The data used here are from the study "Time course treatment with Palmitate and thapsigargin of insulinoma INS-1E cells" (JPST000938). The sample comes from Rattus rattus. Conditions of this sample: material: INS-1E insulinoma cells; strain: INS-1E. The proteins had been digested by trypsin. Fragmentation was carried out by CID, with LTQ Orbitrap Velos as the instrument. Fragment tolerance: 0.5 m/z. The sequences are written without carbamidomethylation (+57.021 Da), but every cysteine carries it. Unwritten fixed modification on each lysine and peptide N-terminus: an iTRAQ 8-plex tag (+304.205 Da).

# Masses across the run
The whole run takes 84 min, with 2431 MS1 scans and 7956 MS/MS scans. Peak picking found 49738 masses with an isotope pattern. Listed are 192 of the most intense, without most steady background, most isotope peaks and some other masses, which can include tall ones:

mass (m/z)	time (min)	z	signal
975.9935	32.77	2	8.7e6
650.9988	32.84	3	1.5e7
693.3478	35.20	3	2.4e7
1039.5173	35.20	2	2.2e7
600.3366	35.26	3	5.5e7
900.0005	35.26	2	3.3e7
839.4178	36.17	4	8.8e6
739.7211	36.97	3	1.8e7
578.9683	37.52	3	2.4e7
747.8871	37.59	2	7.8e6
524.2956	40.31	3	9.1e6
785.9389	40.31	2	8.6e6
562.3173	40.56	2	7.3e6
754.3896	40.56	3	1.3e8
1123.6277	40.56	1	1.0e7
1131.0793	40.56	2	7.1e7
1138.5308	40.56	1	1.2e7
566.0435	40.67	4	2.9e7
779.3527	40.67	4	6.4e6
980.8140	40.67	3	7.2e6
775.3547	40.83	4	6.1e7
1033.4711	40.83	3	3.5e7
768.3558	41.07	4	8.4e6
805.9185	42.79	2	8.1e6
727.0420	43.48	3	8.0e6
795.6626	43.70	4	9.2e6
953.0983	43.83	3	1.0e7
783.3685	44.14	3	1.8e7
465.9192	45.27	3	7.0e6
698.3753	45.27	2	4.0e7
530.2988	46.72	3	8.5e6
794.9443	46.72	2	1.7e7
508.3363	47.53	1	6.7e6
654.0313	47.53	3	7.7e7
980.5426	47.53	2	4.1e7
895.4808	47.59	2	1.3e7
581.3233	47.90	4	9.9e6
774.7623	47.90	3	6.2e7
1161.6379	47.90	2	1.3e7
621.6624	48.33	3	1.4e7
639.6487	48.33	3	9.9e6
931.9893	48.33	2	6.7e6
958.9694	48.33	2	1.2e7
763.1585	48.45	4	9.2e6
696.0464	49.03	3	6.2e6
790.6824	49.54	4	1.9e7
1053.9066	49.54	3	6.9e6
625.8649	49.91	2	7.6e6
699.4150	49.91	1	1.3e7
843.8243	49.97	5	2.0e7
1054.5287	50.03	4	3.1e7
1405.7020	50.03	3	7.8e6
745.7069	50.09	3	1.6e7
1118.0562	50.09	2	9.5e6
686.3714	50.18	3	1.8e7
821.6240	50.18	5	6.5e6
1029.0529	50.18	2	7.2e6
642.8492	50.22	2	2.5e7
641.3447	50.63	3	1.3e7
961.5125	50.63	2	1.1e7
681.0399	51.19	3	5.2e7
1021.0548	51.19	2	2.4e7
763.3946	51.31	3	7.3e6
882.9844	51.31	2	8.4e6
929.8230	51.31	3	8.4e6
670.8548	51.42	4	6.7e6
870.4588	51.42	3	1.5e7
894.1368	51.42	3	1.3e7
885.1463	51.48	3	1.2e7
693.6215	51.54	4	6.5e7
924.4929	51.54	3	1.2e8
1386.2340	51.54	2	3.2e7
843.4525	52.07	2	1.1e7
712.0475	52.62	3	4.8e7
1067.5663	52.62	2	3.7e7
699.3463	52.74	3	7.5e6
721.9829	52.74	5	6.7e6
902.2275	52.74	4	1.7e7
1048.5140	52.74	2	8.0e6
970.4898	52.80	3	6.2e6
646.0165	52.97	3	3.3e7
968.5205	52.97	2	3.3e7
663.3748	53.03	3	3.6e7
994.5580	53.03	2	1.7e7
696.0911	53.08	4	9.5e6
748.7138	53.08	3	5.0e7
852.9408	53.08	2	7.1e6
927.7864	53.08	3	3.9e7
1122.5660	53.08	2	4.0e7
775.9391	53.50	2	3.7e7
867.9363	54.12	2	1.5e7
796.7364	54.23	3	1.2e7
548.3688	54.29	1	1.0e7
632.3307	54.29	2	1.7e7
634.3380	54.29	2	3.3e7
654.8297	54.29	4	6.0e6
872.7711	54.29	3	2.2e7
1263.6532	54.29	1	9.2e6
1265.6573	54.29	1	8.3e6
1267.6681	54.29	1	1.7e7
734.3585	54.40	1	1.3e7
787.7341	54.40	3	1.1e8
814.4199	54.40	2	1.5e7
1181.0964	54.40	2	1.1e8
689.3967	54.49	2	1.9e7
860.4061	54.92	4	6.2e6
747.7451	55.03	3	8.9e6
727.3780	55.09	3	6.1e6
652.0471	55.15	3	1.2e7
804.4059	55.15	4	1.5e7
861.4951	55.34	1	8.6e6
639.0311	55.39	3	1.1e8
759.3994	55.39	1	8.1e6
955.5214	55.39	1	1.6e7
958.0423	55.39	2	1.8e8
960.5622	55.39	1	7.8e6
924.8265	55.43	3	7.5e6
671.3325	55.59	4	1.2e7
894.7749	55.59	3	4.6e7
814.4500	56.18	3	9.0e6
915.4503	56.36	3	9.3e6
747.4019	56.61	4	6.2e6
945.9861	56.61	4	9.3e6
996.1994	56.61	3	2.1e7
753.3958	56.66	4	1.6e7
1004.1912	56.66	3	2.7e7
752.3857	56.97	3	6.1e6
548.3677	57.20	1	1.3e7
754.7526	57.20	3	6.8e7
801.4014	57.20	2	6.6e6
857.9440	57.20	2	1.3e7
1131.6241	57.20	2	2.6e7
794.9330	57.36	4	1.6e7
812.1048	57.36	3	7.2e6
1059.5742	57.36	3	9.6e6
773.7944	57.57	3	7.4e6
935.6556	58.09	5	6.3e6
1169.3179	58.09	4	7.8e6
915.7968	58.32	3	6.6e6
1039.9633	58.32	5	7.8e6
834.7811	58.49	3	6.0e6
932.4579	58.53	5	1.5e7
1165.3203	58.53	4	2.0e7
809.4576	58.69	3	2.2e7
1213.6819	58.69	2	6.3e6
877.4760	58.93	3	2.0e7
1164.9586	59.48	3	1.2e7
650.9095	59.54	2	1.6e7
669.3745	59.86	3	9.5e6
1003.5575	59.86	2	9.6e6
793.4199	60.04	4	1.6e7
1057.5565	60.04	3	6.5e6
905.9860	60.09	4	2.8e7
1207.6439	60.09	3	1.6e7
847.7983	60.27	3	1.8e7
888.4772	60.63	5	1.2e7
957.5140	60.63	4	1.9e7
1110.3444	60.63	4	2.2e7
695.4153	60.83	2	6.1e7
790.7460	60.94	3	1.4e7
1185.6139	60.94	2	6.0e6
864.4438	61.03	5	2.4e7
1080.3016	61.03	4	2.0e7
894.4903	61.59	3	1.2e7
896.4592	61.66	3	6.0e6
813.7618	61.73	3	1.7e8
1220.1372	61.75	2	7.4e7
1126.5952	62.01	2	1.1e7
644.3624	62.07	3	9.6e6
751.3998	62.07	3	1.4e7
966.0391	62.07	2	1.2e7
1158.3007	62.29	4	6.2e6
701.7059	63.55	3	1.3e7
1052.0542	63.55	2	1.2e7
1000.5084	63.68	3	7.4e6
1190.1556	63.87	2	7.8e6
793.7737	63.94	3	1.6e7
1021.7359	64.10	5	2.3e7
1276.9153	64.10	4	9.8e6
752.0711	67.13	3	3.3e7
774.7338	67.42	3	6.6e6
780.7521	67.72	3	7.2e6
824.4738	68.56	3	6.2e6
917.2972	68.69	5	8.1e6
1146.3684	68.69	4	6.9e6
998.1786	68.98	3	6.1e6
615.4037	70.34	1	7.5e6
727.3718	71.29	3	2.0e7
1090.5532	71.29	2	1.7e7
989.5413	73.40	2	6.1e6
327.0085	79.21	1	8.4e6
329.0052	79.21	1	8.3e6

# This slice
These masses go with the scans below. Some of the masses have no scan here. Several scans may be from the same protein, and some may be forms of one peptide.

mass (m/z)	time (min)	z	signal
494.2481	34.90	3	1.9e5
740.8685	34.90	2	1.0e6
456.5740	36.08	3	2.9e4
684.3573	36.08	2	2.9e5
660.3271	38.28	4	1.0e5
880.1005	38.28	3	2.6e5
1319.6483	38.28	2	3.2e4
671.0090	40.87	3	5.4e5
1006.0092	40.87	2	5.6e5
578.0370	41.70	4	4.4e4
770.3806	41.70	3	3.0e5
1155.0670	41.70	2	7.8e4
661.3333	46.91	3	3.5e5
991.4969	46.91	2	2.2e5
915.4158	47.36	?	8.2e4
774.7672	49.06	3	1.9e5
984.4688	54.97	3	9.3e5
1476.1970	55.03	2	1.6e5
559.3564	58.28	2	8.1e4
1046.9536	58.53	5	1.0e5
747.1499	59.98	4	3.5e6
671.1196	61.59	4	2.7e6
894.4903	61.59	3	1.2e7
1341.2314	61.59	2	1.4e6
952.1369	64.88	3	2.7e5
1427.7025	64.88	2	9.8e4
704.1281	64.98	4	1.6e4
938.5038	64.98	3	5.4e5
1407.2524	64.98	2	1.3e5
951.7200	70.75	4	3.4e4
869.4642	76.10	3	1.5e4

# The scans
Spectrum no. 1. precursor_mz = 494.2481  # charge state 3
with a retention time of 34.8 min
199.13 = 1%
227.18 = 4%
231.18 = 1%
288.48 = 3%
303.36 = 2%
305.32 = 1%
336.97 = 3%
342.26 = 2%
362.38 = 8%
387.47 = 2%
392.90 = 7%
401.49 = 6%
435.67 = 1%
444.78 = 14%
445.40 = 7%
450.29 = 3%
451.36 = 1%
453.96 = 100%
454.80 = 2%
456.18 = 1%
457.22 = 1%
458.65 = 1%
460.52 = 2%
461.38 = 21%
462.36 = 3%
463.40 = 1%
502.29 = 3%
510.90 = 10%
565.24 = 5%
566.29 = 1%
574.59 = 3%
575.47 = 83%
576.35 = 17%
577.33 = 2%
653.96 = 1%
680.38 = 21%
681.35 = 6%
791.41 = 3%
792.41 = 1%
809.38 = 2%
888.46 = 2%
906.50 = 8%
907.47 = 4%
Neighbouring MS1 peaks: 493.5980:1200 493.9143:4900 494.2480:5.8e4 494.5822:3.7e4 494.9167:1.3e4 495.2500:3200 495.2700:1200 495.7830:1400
Top hit: GVNPEDDFQR (confidence 0.99)
Assignments:
* 362.38 = b1
* 401.49 = b5^2+
* 444.78 = y7-18^2+
* 450.29 = y3
* 451.36 = y3 iso1
* 453.96 = y7^2+
* 461.38 = b2
* 462.36 = b2 iso1
* 510.90 = y8^2+
* 565.24 = y4
* 566.29 = y4 iso1
* 575.47 = b3
* 576.35 = b3 iso1
* 680.38 = y5
* 681.35 = y5 iso1
* 791.41 = y6-18
* 792.41 = y6-18 iso1
* 809.38 = y6
* 888.46 = y7-18
* 906.50 = y7
* 907.47 = y7 iso1

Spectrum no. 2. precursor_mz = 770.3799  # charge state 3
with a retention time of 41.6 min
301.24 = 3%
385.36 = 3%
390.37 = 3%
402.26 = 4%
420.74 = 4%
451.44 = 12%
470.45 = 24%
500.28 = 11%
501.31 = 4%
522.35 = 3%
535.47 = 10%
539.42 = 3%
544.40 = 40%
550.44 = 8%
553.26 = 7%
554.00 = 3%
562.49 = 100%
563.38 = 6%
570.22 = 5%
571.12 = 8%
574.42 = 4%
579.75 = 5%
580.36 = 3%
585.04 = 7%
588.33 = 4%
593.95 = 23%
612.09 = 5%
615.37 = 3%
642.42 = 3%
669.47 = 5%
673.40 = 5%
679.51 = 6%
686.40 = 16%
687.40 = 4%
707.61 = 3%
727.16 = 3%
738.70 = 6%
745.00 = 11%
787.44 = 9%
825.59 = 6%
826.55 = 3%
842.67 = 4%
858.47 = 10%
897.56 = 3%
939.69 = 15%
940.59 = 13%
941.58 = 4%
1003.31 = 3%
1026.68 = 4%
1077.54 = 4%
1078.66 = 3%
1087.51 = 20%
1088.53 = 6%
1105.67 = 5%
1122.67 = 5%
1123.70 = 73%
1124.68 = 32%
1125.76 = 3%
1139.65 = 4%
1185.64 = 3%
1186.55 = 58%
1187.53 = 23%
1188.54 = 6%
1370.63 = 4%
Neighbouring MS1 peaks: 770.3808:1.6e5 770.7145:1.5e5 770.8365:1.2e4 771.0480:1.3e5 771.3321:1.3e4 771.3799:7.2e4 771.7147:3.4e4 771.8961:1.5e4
Top hit: YNGAMMDVWDAHYK (confidence 0.85)
Assignments:
* 451.44 = y1
* 535.47 = b7-18^2+
* 544.40 = b7^2+
* 562.49 = y6^2+
* 593.95 = b8^2+
* 612.09 = y7^2+
* 669.47 = y8^2+
* 1087.51 = b7
* 1088.53 = b7 iso1
* 1105.67 = y6-18
* 1123.70 = y6
* 1124.68 = y6 iso1
* 1186.55 = b8
* 1187.53 = b8 iso1

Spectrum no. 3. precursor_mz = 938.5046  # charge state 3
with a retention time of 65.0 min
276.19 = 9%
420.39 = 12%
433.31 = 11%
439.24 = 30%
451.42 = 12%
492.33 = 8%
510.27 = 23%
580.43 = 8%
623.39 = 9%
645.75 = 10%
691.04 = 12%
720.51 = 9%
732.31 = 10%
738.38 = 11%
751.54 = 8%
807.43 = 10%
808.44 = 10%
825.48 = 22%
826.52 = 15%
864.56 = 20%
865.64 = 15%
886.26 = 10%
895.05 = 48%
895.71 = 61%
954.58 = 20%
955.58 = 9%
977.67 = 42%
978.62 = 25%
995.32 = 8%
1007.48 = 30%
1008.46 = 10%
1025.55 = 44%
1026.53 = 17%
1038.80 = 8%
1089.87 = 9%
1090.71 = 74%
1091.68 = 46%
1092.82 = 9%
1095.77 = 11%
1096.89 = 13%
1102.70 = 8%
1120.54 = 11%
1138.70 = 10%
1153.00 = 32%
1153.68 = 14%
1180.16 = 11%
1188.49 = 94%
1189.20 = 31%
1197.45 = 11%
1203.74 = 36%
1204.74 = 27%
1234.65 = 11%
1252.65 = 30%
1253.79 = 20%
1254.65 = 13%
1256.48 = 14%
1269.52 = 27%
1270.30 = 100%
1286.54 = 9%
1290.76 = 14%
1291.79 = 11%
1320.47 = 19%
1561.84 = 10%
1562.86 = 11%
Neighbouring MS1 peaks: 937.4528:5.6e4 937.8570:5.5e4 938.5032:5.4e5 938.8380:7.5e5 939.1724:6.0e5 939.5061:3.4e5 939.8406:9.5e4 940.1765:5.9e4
Top hit: QFGNILILSGDVNLAESDLAYTR (confidence 0.99)
Assignments:
* 276.19 = y2
* 433.31 = b1
* 439.24 = y3
* 492.33 = y4-18
* 510.27 = y4
* 580.43 = b2
* 623.39 = y5
* 720.51 = y6-18
* 738.38 = y6
* 751.54 = b4
* 807.43 = y7-18
* 825.48 = y7
* 864.56 = b5
* 886.26 = b14-18^2+
* 895.05 = b14^2+
* 954.58 = y8
* 955.58 = y8 iso1
* 977.67 = b6
* 978.62 = b6 iso1
* 995.32 = b16^2+
* 1007.48 = y9-18
* 1008.46 = y9-18 iso1
* 1025.55 = y9
* 1026.53 = y9 iso1
* 1038.80 = b17^2+
* 1090.71 = b7
* 1091.68 = b7 iso1
* 1120.54 = y10-18
* 1138.70 = y10
* 1153.00 = b19^2+
* 1188.49 = b20^2+
* 1203.74 = b8
* 1204.74 = b8 iso1
* 1234.65 = y11-18
* 1252.65 = y11
* 1253.79 = y11 iso1
* 1290.76 = b9
* 1291.79 = b9 iso1
* 1320.47 = b22^2+
* 1561.84 = b12
* 1562.86 = b12 iso1

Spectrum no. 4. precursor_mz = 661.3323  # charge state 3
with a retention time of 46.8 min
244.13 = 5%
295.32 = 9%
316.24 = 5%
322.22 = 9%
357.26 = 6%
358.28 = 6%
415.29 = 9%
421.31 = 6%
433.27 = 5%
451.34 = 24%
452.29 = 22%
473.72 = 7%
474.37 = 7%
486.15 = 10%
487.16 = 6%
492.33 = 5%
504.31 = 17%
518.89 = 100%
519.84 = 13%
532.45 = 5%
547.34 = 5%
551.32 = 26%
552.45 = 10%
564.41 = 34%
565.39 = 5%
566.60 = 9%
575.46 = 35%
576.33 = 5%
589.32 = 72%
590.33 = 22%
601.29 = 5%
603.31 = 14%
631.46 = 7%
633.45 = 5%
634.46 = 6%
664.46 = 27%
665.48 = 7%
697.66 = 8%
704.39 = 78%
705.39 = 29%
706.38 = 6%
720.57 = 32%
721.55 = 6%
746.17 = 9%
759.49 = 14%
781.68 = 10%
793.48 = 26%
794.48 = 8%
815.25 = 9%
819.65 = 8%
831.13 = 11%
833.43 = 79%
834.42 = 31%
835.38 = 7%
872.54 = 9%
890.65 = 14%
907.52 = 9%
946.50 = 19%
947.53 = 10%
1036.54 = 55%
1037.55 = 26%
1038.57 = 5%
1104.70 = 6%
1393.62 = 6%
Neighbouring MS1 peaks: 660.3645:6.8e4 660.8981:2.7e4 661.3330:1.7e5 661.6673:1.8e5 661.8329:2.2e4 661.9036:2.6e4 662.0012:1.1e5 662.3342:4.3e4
Top hit: M[Oxidation]VIENELEDPAVM[Oxidation]R (confidence 0.99)
Assignments:
* 295.32 = y5^2+
* 322.22 = y2
* 421.31 = y3
* 473.72 = y8^2+
* 492.33 = y4
* 518.89 = b6^2+
* 551.32 = b2
* 552.45 = b2 iso1
* 566.60 = b7-18^2+
* 575.46 = b7^2+
* 589.32 = y5
* 590.33 = y5 iso1
* 664.46 = b3
* 665.48 = b3 iso1
* 697.66 = b9^2+
* 704.39 = y6
* 705.39 = y6 iso1
* 746.17 = b10^2+
* 781.68 = b11^2+
* 793.48 = b4
* 794.48 = b4 iso1
* 831.13 = b12^2+
* 833.43 = y7
* 834.42 = y7 iso1
* 907.52 = b5
* 946.50 = y8
* 947.53 = y8 iso1
* 1036.54 = b6
* 1037.55 = b6 iso1
* 1393.62 = b9

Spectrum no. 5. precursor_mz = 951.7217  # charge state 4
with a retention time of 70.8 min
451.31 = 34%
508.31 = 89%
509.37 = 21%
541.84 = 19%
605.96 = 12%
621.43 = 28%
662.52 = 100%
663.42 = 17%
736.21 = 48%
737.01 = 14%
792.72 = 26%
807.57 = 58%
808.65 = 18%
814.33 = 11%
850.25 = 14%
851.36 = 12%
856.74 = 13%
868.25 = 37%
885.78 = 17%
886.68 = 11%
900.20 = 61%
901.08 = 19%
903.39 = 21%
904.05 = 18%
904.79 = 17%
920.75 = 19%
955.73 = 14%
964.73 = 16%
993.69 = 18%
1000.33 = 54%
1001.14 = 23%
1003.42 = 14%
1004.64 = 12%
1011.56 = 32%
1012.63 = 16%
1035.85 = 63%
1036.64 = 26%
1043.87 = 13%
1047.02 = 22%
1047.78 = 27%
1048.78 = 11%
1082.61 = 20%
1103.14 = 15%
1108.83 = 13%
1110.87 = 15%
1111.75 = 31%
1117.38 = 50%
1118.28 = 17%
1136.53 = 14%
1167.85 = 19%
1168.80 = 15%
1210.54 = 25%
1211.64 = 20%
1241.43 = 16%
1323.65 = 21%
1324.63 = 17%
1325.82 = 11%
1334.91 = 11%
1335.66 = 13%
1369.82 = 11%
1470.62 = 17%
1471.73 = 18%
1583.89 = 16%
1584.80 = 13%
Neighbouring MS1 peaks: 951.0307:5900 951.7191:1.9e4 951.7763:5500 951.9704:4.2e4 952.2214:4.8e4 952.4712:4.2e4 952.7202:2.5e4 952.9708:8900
Top hit: NPANYFAEVEQMAFDPSNMPPGIEPSPDK selected as M+3 (confidence 0.30) / SLSYTGSRLSDVSISQPEADGSGGM[Oxidation]FSSTAGK (confidence 0.25)
Assignments for the first candidate:
* 451.31 = y1
* 885.78 = y14^2+
* 1011.56 = b6
* 1012.63 = b6 iso1
* 1082.61 = b7
* 1108.83 = b17^2+ or y18-18^2+
* 1117.38 = y18^2+
* 1323.65 = y10-17
* 1324.63 = y10-17 iso1
* 1471.73 = y11

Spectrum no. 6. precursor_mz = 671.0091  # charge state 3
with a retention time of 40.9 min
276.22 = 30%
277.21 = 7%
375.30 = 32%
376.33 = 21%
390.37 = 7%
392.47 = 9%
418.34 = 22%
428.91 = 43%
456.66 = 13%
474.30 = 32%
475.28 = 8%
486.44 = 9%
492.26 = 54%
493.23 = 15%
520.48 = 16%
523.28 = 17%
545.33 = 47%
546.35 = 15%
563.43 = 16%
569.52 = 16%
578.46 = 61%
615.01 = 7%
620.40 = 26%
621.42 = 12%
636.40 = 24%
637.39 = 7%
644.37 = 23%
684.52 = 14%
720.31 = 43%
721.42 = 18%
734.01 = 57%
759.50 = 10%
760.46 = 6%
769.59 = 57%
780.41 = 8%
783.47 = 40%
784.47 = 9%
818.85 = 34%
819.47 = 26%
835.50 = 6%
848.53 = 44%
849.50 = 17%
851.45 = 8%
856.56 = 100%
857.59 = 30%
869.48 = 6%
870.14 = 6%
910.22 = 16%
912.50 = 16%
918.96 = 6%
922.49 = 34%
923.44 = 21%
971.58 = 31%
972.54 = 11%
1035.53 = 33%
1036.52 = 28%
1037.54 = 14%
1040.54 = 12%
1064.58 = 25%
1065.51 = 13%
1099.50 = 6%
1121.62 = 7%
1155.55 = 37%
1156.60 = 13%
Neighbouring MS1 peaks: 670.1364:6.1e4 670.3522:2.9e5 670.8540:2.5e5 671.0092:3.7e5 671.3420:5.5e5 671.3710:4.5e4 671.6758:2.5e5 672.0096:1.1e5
Top hit: AM[Oxidation]LM[Oxidation]EQDPDVAVTVR (confidence 0.99)
Assignments:
* 375.30 = y3
* 428.91 = y8^2+
* 474.30 = y4
* 475.28 = y4 iso1
* 486.44 = y9^2+
* 523.28 = b2
* 545.33 = y5
* 546.35 = y5 iso1
* 569.52 = b7-18^2+
* 578.46 = b7^2+
* 615.01 = y11^2+
* 636.40 = b3
* 637.39 = b3 iso1
* 644.37 = y6
* 684.52 = b9^2+
* 734.01 = b10^2+
* 759.50 = y7
* 769.59 = b11^2+
* 783.47 = b4
* 784.47 = b4 iso1
* 818.85 = b12^2+ or y14^2+
* 856.56 = y8
* 857.59 = y8 iso1
* 869.48 = b13^2+
* 910.22 = b14-18^2+
* 912.50 = b5
* 918.96 = b14^2+
* 971.58 = y9
* 972.54 = y9 iso1
* 1040.54 = b6
* 1099.50 = y10
* 1155.55 = b7
* 1156.60 = b7 iso1

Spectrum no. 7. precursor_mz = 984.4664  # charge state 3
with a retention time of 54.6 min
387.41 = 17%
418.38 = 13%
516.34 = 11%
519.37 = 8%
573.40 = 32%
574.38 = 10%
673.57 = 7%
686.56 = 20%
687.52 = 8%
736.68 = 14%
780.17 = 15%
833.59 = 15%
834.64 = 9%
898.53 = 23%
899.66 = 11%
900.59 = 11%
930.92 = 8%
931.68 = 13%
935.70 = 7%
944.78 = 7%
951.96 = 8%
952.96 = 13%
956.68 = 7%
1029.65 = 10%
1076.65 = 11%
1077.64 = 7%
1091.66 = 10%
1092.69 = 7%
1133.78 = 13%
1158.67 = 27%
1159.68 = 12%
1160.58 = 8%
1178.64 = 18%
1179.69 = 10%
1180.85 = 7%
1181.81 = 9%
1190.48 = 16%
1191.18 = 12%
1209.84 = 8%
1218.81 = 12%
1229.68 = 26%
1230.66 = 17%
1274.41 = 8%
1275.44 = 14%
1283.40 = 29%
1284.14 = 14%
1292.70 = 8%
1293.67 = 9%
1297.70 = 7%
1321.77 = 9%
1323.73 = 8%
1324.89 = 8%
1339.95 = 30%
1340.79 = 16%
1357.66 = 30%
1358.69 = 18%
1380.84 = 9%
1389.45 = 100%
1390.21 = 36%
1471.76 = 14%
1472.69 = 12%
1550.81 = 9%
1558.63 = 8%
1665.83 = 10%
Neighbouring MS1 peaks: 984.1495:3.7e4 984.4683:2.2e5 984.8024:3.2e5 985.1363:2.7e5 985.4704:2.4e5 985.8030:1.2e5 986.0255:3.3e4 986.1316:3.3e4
Top hit: LTSFM[Oxidation]EEAQNSTNSEEM[Oxidation]LGEIVR (confidence 0.99)
Assignments:
* 387.41 = y3
* 418.38 = b1
* 516.34 = y4
* 519.37 = b2
* 573.40 = y5
* 574.38 = y5 iso1
* 686.56 = y6
* 687.52 = y6 iso1
* 780.17 = b11^2+
* 833.59 = y7
* 834.64 = y7 iso1
* 900.59 = b5
* 930.92 = b14^2+
* 1029.65 = b6
* 1091.66 = y9
* 1092.69 = y9 iso1
* 1133.78 = b17^2+
* 1158.67 = b7
* 1159.68 = b7 iso1
* 1178.64 = y10
* 1179.69 = y10 iso1
* 1209.84 = b19-18^2+
* 1218.81 = b19^2+
* 1229.68 = b8
* 1230.66 = b8 iso1
* 1283.40 = b20^2+
* 1292.70 = y11
* 1339.95 = b21^2+
* 1357.66 = b9
* 1358.69 = b9 iso1
* 1389.45 = b22^2+
* 1471.76 = b10
* 1472.69 = b10 iso1

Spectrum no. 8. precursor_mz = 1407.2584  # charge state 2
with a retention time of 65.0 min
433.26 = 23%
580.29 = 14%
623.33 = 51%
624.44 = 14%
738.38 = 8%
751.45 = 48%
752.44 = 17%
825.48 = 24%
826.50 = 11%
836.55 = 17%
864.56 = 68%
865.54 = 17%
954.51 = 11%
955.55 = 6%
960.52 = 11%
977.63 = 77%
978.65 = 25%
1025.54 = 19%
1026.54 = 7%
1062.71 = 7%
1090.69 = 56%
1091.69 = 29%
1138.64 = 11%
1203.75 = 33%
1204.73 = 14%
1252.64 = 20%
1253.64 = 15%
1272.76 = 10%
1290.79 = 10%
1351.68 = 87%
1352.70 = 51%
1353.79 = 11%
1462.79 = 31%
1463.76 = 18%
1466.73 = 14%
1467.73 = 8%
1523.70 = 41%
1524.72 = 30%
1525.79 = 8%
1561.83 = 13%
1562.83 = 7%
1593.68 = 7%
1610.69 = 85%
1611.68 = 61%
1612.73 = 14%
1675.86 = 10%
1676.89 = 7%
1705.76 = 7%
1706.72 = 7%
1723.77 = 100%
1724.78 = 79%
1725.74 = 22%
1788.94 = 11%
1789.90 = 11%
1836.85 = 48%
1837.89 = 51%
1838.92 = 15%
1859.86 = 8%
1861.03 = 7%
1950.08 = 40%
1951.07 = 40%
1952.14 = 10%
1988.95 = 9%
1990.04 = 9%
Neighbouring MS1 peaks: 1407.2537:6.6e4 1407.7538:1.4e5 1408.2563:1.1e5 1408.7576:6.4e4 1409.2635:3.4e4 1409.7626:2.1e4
The same neutral mass as scan 3, at another charge and at about the same time. Recurring here: scan 3's b12, y5, y6, y7, y8, y9, y10 and y11.
Top hit: QFGNILILSGDVNLAESDLAYTR (confidence 0.90)
Assignments:
* 433.26 = b1
* 580.29 = b2
* 623.33 = y5
* 624.44 = y5 iso1
* 738.38 = y6
* 751.45 = b4
* 752.44 = b4 iso1
* 825.48 = y7
* 826.50 = y7 iso1
* 836.55 = a5
* 864.56 = b5
* 865.54 = b5 iso1
* 954.51 = y8
* 955.55 = y8 iso1
* 960.52 = b6-17
* 977.63 = b6
* 978.65 = b6 iso1
* 1025.54 = y9
* 1026.54 = y9 iso1
* 1062.71 = a7
* 1090.69 = b7
* 1091.69 = b7 iso1
* 1138.64 = y10
* 1203.75 = b8
* 1204.73 = b8 iso1
* 1252.64 = y11
* 1253.64 = y11 iso1
* 1272.76 = b9-18
* 1290.79 = b9
* 1351.68 = y12
* 1352.70 = y12 iso1
* 1462.79 = b11
* 1463.76 = b11 iso1
* 1466.73 = y13
* 1467.73 = y13 iso1
* 1523.70 = y14
* 1524.72 = y14 iso1
* 1561.83 = b12
* 1562.83 = b12 iso1
* 1593.68 = y15-17
* 1610.69 = y15
* 1611.68 = y15 iso1
* 1675.86 = b13
* 1676.89 = b13 iso1
* 1705.76 = y16-18
* 1706.72 = y16-18 iso1
* 1723.77 = y16
* 1724.78 = y16 iso1
* 1788.94 = b14
* 1789.90 = b14 iso1
* 1836.85 = y17
* 1837.89 = y17 iso1
* 1859.86 = b15
* 1861.03 = b15 iso1
* 1950.08 = y18
* 1951.07 = y18 iso1
* 1988.95 = b16
* 1990.04 = b16 iso1

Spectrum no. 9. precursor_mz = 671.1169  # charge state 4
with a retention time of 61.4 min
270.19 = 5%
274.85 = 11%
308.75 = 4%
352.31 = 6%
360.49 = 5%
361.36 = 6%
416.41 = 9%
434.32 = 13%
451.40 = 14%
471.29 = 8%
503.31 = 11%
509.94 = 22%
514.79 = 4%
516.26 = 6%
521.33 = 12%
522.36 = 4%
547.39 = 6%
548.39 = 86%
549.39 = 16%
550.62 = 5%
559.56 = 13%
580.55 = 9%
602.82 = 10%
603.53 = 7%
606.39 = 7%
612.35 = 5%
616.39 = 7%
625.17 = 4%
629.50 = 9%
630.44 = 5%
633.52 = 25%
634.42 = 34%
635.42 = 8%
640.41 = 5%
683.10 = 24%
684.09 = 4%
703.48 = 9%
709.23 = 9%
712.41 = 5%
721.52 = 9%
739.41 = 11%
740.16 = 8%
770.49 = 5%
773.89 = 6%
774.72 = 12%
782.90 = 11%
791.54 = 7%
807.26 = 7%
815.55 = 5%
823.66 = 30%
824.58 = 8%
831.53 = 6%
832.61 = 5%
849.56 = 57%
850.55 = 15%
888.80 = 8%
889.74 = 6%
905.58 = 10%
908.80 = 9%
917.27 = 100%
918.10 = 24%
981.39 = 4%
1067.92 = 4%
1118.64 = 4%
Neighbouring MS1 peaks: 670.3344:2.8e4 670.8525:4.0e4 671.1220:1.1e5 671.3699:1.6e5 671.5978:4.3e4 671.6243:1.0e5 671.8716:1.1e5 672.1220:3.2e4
Top hit: ESLSQPGDFVLSVLNDQPK (confidence 0.99)
Assignments:
* 274.85 = y2^2+
* 434.32 = b1
* 451.40 = y1
* 503.31 = b2-18
* 509.94 = y6^2+
* 521.33 = b2
* 522.36 = b2 iso1
* 548.39 = y2
* 549.39 = y2 iso1
* 559.56 = y7^2+
* 602.82 = y8^2+
* 606.39 = a3
* 616.39 = b3-18
* 633.52 = b9^2+
* 634.42 = b3
* 635.42 = b3 iso1
* 683.10 = b10^2+
* 703.48 = b4-18
* 709.23 = y10^2+
* 721.52 = b4
* 739.41 = b11^2+
* 782.90 = b12^2+ or y11^2+
* 791.54 = y4
* 823.66 = b13-18^2+
* 849.56 = b5
* 850.55 = b5 iso1
* 905.58 = y5
* 917.27 = y14^2+
* 1118.64 = b8

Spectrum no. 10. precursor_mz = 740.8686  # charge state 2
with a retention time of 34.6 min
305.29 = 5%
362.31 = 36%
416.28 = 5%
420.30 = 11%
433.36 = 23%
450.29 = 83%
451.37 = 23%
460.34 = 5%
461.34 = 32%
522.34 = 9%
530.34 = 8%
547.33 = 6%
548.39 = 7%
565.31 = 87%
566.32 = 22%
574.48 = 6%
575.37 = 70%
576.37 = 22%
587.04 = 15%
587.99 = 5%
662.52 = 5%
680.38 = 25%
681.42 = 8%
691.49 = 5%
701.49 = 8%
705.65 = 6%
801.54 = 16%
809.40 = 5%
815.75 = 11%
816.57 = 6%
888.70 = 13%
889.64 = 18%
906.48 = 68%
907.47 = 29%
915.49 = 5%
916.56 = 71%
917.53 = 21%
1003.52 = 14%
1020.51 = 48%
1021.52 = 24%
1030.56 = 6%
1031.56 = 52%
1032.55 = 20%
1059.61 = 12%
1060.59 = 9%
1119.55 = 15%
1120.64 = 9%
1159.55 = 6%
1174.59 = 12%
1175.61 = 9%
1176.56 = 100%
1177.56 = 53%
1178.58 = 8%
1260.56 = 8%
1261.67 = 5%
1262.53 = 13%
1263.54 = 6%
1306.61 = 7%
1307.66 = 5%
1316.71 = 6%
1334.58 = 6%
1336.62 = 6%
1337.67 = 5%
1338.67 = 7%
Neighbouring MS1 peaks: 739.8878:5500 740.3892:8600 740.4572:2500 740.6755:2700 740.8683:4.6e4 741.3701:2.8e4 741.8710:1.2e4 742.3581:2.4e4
Same neutral mass as scan 1, in a different charge state and at about the same time. Recurring here: scan 1's b1, b2, b3, y3, y4, y5, y6 and y7.
Top hit: GVNPEDDFQR (confidence 0.99)
Assignments:
* 362.31 = b1
* 433.36 = a2
* 450.29 = y3
* 451.37 = y3 iso1
* 461.34 = b2
* 548.39 = y4-17
* 565.31 = y4
* 566.32 = y4 iso1
* 575.37 = b3
* 576.37 = b3 iso1
* 680.38 = y5
* 681.42 = y5 iso1
* 801.54 = b5
* 809.40 = y6
* 906.48 = y7
* 907.47 = y7 iso1
* 916.56 = b6
* 917.53 = b6 iso1
* 1003.52 = y8-17 or a7
* 1020.51 = y8
* 1021.52 = y8 iso1
* 1031.56 = b7
* 1032.55 = b7 iso1
* 1119.55 = y9
* 1120.64 = y9 iso1
* 1306.61 = b9
* 1307.66 = b9 iso1

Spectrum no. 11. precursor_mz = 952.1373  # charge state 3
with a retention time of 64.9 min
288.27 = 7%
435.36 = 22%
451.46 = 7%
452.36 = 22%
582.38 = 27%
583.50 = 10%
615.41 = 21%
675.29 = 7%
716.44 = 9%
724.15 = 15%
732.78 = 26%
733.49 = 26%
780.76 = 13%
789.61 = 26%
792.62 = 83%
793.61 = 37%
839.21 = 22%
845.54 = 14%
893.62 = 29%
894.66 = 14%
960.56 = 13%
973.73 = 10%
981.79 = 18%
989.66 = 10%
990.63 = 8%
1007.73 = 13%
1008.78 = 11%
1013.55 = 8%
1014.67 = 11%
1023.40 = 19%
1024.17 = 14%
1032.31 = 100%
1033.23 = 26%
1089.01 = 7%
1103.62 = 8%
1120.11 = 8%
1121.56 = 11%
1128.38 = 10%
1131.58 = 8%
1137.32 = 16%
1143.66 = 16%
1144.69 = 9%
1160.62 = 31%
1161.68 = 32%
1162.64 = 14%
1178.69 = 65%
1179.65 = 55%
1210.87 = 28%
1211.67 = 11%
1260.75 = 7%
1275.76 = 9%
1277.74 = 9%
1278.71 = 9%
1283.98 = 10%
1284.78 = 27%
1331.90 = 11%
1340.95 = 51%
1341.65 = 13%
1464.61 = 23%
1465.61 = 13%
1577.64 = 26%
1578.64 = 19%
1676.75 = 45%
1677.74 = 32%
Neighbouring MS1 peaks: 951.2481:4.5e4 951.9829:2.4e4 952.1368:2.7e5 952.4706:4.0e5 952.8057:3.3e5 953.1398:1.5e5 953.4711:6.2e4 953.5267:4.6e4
Top hit: FYTEDGNW[Dioxidation]DLVGNNTPIFFIR (confidence 0.90)
Assignments:
* 288.27 = y2
* 435.36 = y3
* 452.36 = b1
* 582.38 = y4
* 583.50 = y4 iso1
* 615.41 = b2
* 675.29 = b8^2+
* 716.44 = b3
* 789.61 = b10^2+
* 792.62 = y6
* 793.61 = y6 iso1
* 839.21 = b11^2+
* 845.54 = b4
* 893.62 = y7
* 894.66 = y7 iso1
* 960.56 = b5
* 981.79 = b14^2+
* 989.66 = y8-18
* 1007.73 = y8
* 1008.78 = y8 iso1
* 1032.31 = b15^2+
* 1121.56 = y9
* 1131.58 = b7
* 1137.32 = b17^2+
* 1161.68 = y10-17
* 1162.64 = y10-17 iso1
* 1178.69 = y10
* 1179.65 = y10 iso1
* 1210.87 = b18^2+
* 1260.75 = y11-17
* 1277.74 = y11
* 1278.71 = y11 iso1
* 1331.90 = b20-18^2+
* 1340.95 = b20^2+
* 1464.61 = b9
* 1465.61 = b9 iso1
* 1577.64 = b10
* 1578.64 = b10 iso1
* 1676.75 = b11
* 1677.74 = b11 iso1

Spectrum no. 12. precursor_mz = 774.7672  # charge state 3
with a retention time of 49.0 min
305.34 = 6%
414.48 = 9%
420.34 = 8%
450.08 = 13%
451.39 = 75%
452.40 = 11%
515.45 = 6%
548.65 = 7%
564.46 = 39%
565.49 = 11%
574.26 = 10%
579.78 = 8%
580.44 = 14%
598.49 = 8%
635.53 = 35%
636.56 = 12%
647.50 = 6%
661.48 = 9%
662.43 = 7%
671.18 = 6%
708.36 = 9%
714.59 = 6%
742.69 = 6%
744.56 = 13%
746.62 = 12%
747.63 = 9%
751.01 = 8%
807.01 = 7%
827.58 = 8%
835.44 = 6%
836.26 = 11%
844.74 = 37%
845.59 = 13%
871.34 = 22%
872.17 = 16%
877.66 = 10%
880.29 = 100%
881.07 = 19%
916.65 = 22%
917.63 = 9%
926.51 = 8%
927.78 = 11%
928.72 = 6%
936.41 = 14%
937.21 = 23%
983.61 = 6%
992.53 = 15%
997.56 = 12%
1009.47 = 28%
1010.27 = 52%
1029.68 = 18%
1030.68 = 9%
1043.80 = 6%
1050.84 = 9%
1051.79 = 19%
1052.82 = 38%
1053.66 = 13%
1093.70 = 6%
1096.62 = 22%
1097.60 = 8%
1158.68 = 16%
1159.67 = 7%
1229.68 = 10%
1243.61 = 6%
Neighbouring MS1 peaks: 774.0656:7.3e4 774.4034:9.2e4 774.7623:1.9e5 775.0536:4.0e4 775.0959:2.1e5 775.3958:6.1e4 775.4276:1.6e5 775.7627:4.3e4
Top hit: GPDGLTALEATDNQAIK (confidence 0.90)
Assignments:
* 451.39 = y1
* 452.40 = y1 iso1
* 515.45 = b8^2+
* 564.46 = y2
* 565.49 = y2 iso1
* 579.78 = b9^2+
* 635.53 = y3
* 636.56 = y3 iso1
* 647.50 = y9^2+
* 714.59 = b12-18^2+
* 744.56 = b5
* 827.58 = b6-18
* 835.44 = b14-18^2+
* 844.74 = b14^2+
* 877.66 = y5
* 880.29 = b15^2+
* 916.65 = b7
* 917.63 = b7 iso1
* 927.78 = b16-18^2+
* 992.53 = y6
* 1029.68 = b8
* 1030.68 = b8 iso1
* 1093.70 = y7
* 1158.68 = b9
* 1159.67 = b9 iso1
* 1229.68 = b10

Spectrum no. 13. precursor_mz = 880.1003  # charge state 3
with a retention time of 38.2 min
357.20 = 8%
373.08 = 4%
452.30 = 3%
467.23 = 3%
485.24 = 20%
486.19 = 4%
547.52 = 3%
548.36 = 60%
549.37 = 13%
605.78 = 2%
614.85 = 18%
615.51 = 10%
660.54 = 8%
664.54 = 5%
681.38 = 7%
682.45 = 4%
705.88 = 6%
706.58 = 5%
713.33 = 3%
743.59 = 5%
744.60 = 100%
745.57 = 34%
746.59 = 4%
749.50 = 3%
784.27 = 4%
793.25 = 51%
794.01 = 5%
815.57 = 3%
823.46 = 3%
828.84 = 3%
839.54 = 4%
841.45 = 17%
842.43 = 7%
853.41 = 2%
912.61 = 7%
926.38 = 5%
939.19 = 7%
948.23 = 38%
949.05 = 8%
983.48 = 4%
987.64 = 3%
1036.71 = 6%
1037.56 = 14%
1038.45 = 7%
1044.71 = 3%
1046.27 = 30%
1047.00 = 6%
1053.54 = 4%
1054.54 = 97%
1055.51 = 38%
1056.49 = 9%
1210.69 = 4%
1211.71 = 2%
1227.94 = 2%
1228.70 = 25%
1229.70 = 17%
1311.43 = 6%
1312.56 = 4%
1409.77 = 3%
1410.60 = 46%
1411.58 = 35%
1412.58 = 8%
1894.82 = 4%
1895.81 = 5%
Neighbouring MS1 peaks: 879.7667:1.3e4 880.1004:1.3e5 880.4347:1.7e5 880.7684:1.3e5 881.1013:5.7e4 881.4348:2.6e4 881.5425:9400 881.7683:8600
Top hit: M[Oxidation]EEESGAPCVPSGN[Deamidated]GAPVPK (confidence 0.95)
Assignments:
* 452.30 = b1
* 548.36 = y2
* 549.37 = y2 iso1
* 614.85 = y10^2+
* 664.54 = y11^2+
* 705.88 = b10^2+
* 744.60 = y4 or y12^2+
* 793.25 = y13^2+
* 815.57 = y5
* 839.54 = b4
* 912.61 = b15^2+
* 926.38 = b5
* 948.23 = b16^2+
* 983.48 = b6
* 987.64 = y7
* 1044.71 = y8
* 1046.27 = b18^2+
* 1054.54 = b7
* 1055.51 = b7 iso1
* 1210.69 = y10-18
* 1228.70 = y10
* 1229.70 = y10 iso1
* 1311.43 = b9
* 1312.56 = b9 iso1
* 1410.60 = b10
* 1411.58 = b10 iso1
* 1894.82 = b16
* 1895.81 = b16 iso1

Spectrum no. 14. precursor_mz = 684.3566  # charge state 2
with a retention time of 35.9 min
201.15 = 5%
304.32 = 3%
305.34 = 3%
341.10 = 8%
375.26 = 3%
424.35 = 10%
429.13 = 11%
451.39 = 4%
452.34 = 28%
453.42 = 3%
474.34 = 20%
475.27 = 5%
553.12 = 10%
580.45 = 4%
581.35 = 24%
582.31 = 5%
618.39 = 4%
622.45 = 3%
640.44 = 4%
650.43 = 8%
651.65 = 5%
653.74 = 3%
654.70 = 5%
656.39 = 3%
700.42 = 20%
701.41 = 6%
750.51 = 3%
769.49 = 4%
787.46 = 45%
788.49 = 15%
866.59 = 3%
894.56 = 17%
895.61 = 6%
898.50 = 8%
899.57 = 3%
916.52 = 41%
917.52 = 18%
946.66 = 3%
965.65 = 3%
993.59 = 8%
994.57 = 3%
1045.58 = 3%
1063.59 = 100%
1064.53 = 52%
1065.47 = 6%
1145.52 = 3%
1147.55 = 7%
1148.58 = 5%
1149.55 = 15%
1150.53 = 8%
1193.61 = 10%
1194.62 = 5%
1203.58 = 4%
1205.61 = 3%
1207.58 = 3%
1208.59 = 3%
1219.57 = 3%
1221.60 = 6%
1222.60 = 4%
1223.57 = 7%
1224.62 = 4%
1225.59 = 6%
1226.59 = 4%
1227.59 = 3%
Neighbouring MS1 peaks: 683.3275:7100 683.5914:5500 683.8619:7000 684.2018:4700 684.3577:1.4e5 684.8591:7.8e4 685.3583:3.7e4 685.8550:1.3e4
Top hit: FESPEVAER (confidence 0.99)
Assignments:
* 304.32 = y2
* 375.26 = y3
* 424.35 = a1
* 452.34 = b1
* 453.42 = b1 iso1
* 474.34 = y4
* 475.27 = y4 iso1
* 581.35 = b2
* 582.31 = b2 iso1
* 640.44 = a3
* 650.43 = b3-18
* 700.42 = y6
* 701.41 = y6 iso1
* 769.49 = y7-18
* 787.46 = y7
* 788.49 = y7 iso1
* 894.56 = b5
* 895.61 = b5 iso1
* 898.50 = y8-18
* 899.57 = y8-18 iso1
* 916.52 = y8
* 917.52 = y8 iso1
* 993.59 = b6
* 994.57 = b6 iso1
* 1193.61 = b8
* 1194.62 = b8 iso1

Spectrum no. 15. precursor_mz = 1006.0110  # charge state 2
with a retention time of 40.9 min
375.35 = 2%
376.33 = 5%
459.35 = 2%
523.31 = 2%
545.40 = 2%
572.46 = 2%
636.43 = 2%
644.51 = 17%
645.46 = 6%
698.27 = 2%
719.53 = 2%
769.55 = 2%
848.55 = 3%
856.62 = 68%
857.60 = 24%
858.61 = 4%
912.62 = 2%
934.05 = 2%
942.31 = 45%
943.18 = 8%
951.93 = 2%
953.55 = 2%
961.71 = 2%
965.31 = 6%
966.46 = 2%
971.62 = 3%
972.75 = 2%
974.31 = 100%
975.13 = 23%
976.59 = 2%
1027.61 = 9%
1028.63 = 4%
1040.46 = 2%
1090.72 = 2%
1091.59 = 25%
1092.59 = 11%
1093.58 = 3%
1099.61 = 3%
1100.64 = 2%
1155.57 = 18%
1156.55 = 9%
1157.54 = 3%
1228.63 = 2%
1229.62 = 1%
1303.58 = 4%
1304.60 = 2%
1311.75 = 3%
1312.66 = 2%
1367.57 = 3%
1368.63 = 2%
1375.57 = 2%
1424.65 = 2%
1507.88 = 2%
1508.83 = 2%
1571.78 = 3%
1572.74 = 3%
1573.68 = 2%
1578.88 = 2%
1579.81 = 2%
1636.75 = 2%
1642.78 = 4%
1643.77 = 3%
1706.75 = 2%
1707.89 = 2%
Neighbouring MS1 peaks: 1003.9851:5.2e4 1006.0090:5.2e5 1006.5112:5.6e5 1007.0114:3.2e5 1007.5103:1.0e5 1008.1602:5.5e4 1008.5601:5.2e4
The same neutral mass as scan 6, in a different charge state and at about the same time. Recurring here: scan 6's b3, b7, y3, y5, y6, y8, y9 and y10.
Top hit: AM[Oxidation]LM[Oxidation]EQDPDVAVTVR (confidence 0.99)
Assignments:
* 375.35 = y3
* 376.33 = b1
* 545.40 = y5
* 636.43 = b3
* 644.51 = y6
* 645.46 = y6 iso1
* 856.62 = y8
* 857.60 = y8 iso1
* 953.55 = y9-18
* 971.62 = y9
* 972.75 = y9 iso1
* 1099.61 = y10
* 1100.64 = y10 iso1
* 1155.57 = b7
* 1156.55 = b7 iso1
* 1228.63 = y11
* 1229.62 = y11 iso1
* 1367.57 = b9
* 1368.63 = b9 iso1

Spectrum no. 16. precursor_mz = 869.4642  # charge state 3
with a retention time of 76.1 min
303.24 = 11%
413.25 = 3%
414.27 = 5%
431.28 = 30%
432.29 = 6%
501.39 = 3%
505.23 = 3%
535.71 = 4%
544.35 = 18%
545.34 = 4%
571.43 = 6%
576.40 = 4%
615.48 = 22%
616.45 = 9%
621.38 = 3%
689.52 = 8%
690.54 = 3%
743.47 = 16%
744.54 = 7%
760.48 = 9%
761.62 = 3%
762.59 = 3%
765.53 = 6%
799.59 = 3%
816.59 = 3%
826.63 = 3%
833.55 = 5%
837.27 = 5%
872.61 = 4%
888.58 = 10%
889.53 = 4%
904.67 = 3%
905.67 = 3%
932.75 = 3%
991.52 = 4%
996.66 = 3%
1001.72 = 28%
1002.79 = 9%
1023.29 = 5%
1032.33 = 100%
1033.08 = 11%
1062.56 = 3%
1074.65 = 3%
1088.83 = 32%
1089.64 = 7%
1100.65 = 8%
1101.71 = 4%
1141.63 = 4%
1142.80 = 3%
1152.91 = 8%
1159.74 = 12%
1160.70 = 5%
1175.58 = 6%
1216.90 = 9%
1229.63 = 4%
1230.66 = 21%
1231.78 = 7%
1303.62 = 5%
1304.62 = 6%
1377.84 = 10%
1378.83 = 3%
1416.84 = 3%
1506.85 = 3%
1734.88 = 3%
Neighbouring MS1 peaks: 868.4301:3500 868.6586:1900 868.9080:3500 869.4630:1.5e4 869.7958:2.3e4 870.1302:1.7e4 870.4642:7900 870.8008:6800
Top hit: AEALAQISAAFEDLEQALQQR (confidence 0.99)
Assignments:
* 303.24 = y2
* 413.25 = y3-18
* 414.27 = y3-17
* 431.28 = y3
* 432.29 = y3 iso1
* 505.23 = b2
* 544.35 = y4
* 545.34 = y4 iso1
* 576.40 = b3
* 615.48 = y5 or y10^2+
* 689.52 = b4 or b11^2+
* 743.47 = y6
* 744.54 = y6 iso1
* 760.48 = b5
* 761.62 = b5 iso1
* 872.61 = y7
* 888.58 = b6
* 889.53 = b6 iso1
* 932.75 = b15^2+
* 996.66 = b16^2+
* 1001.72 = b7
* 1002.79 = b7 iso1
* 1023.29 = b17-18^2+
* 1032.33 = b17^2+
* 1088.83 = b18^2+
* 1100.65 = y9
* 1101.71 = y9 iso1
* 1141.63 = b9-18
* 1152.91 = b19^2+
* 1159.74 = b9
* 1160.70 = b9 iso1
* 1216.90 = b20^2+
* 1229.63 = y10
* 1230.66 = b10
* 1231.78 = b10 iso1
* 1377.84 = b11
* 1378.83 = b11 iso1
* 1506.85 = b12
* 1734.88 = b14

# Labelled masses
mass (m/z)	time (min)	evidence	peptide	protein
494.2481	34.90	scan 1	GVNPEDDFQR	Ebna1bp2
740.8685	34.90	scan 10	GVNPEDDFQR	Ebna1bp2
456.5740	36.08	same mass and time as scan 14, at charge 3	FESPEVAER	Hnrnpm
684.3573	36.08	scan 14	FESPEVAER	Hnrnpm
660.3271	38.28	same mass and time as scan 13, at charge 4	M[Oxidation]EEESGAPCVPSGN[Deamidated]GAPVPK	Hnrnpm
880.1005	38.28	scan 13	M[Oxidation]EEESGAPCVPSGN[Deamidated]GAPVPK	Hnrnpm
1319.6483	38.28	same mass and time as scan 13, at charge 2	M[Oxidation]EEESGAPCVPSGN[Deamidated]GAPVPK	Hnrnpm
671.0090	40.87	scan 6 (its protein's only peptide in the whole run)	AM[Oxidation]LM[Oxidation]EQDPDVAVTVR	Noc3l (rests on one peptide)
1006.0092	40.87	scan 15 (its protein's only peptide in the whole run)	AM[Oxidation]LM[Oxidation]EQDPDVAVTVR	Noc3l (rests on one peptide)
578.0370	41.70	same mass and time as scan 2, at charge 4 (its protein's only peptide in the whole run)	YNGAMMDVWDAHYK	Dsel (rests on one peptide)
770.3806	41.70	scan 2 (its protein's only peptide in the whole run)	YNGAMMDVWDAHYK	Dsel (rests on one peptide)
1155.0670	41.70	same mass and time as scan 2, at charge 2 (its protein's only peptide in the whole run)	YNGAMMDVWDAHYK	Dsel (rests on one peptide)
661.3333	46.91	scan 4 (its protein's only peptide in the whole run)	M[Oxidation]VIENELEDPAVM[Oxidation]R	Patl1 (rests on one peptide)
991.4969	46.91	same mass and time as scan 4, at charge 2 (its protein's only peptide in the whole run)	M[Oxidation]VIENELEDPAVM[Oxidation]R	Patl1 (rests on one peptide)
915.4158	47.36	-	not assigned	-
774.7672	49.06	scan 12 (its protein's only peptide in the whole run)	GPDGLTALEATDNQAIK	Mtpn (rests on one peptide)
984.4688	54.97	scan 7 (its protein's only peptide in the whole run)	LTSFM[Oxidation]EEAQNSTNSEEM[Oxidation]LGEIVR	Ctif (rests on one peptide)
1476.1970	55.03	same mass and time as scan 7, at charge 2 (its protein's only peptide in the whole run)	LTSFM[Oxidation]EEAQNSTNSEEM[Oxidation]LGEIVR	Ctif (rests on one peptide)
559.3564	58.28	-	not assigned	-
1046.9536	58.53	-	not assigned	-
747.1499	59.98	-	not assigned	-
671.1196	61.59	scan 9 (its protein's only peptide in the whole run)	ESLSQPGDFVLSVLNDQPK	Ptpn6 (rests on one peptide)
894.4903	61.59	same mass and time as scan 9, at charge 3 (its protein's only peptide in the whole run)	ESLSQPGDFVLSVLNDQPK	Ptpn6 (rests on one peptide)
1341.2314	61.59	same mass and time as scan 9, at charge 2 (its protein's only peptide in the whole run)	ESLSQPGDFVLSVLNDQPK	Ptpn6 (rests on one peptide)
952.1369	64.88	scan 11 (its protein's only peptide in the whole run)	FYTEDGNW[Dioxidation]DLVGNNTPIFFIR	Cat (rests on one peptide)
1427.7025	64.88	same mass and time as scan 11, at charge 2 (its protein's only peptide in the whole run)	FYTEDGNW[Dioxidation]DLVGNNTPIFFIR	Cat (rests on one peptide)
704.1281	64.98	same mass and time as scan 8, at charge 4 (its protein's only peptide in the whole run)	QFGNILILSGDVNLAESDLAYTR	Sms (rests on one peptide)
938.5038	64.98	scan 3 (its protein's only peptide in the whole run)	QFGNILILSGDVNLAESDLAYTR	Sms (rests on one peptide)
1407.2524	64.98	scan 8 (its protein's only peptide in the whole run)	QFGNILILSGDVNLAESDLAYTR	Sms (rests on one peptide)
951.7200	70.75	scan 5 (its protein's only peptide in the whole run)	NPANYFAEVEQMAFDPSNMPPGIEPSPDK selected as M+3 (only a guess)	Cat, if the peptide is right (rests on one peptide)
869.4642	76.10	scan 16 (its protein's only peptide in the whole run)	AEALAQISAAFEDLEQALQQR	Trim3 (rests on one peptide)

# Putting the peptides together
- Scans 13 and 14: 2 peptides of Heterogeneous nuclear ribonucleoprotein M (Hnrnpm, Q62826, Rattus norvegicus). These scans cover residues 18-37 and 659-667 of its 690 residues.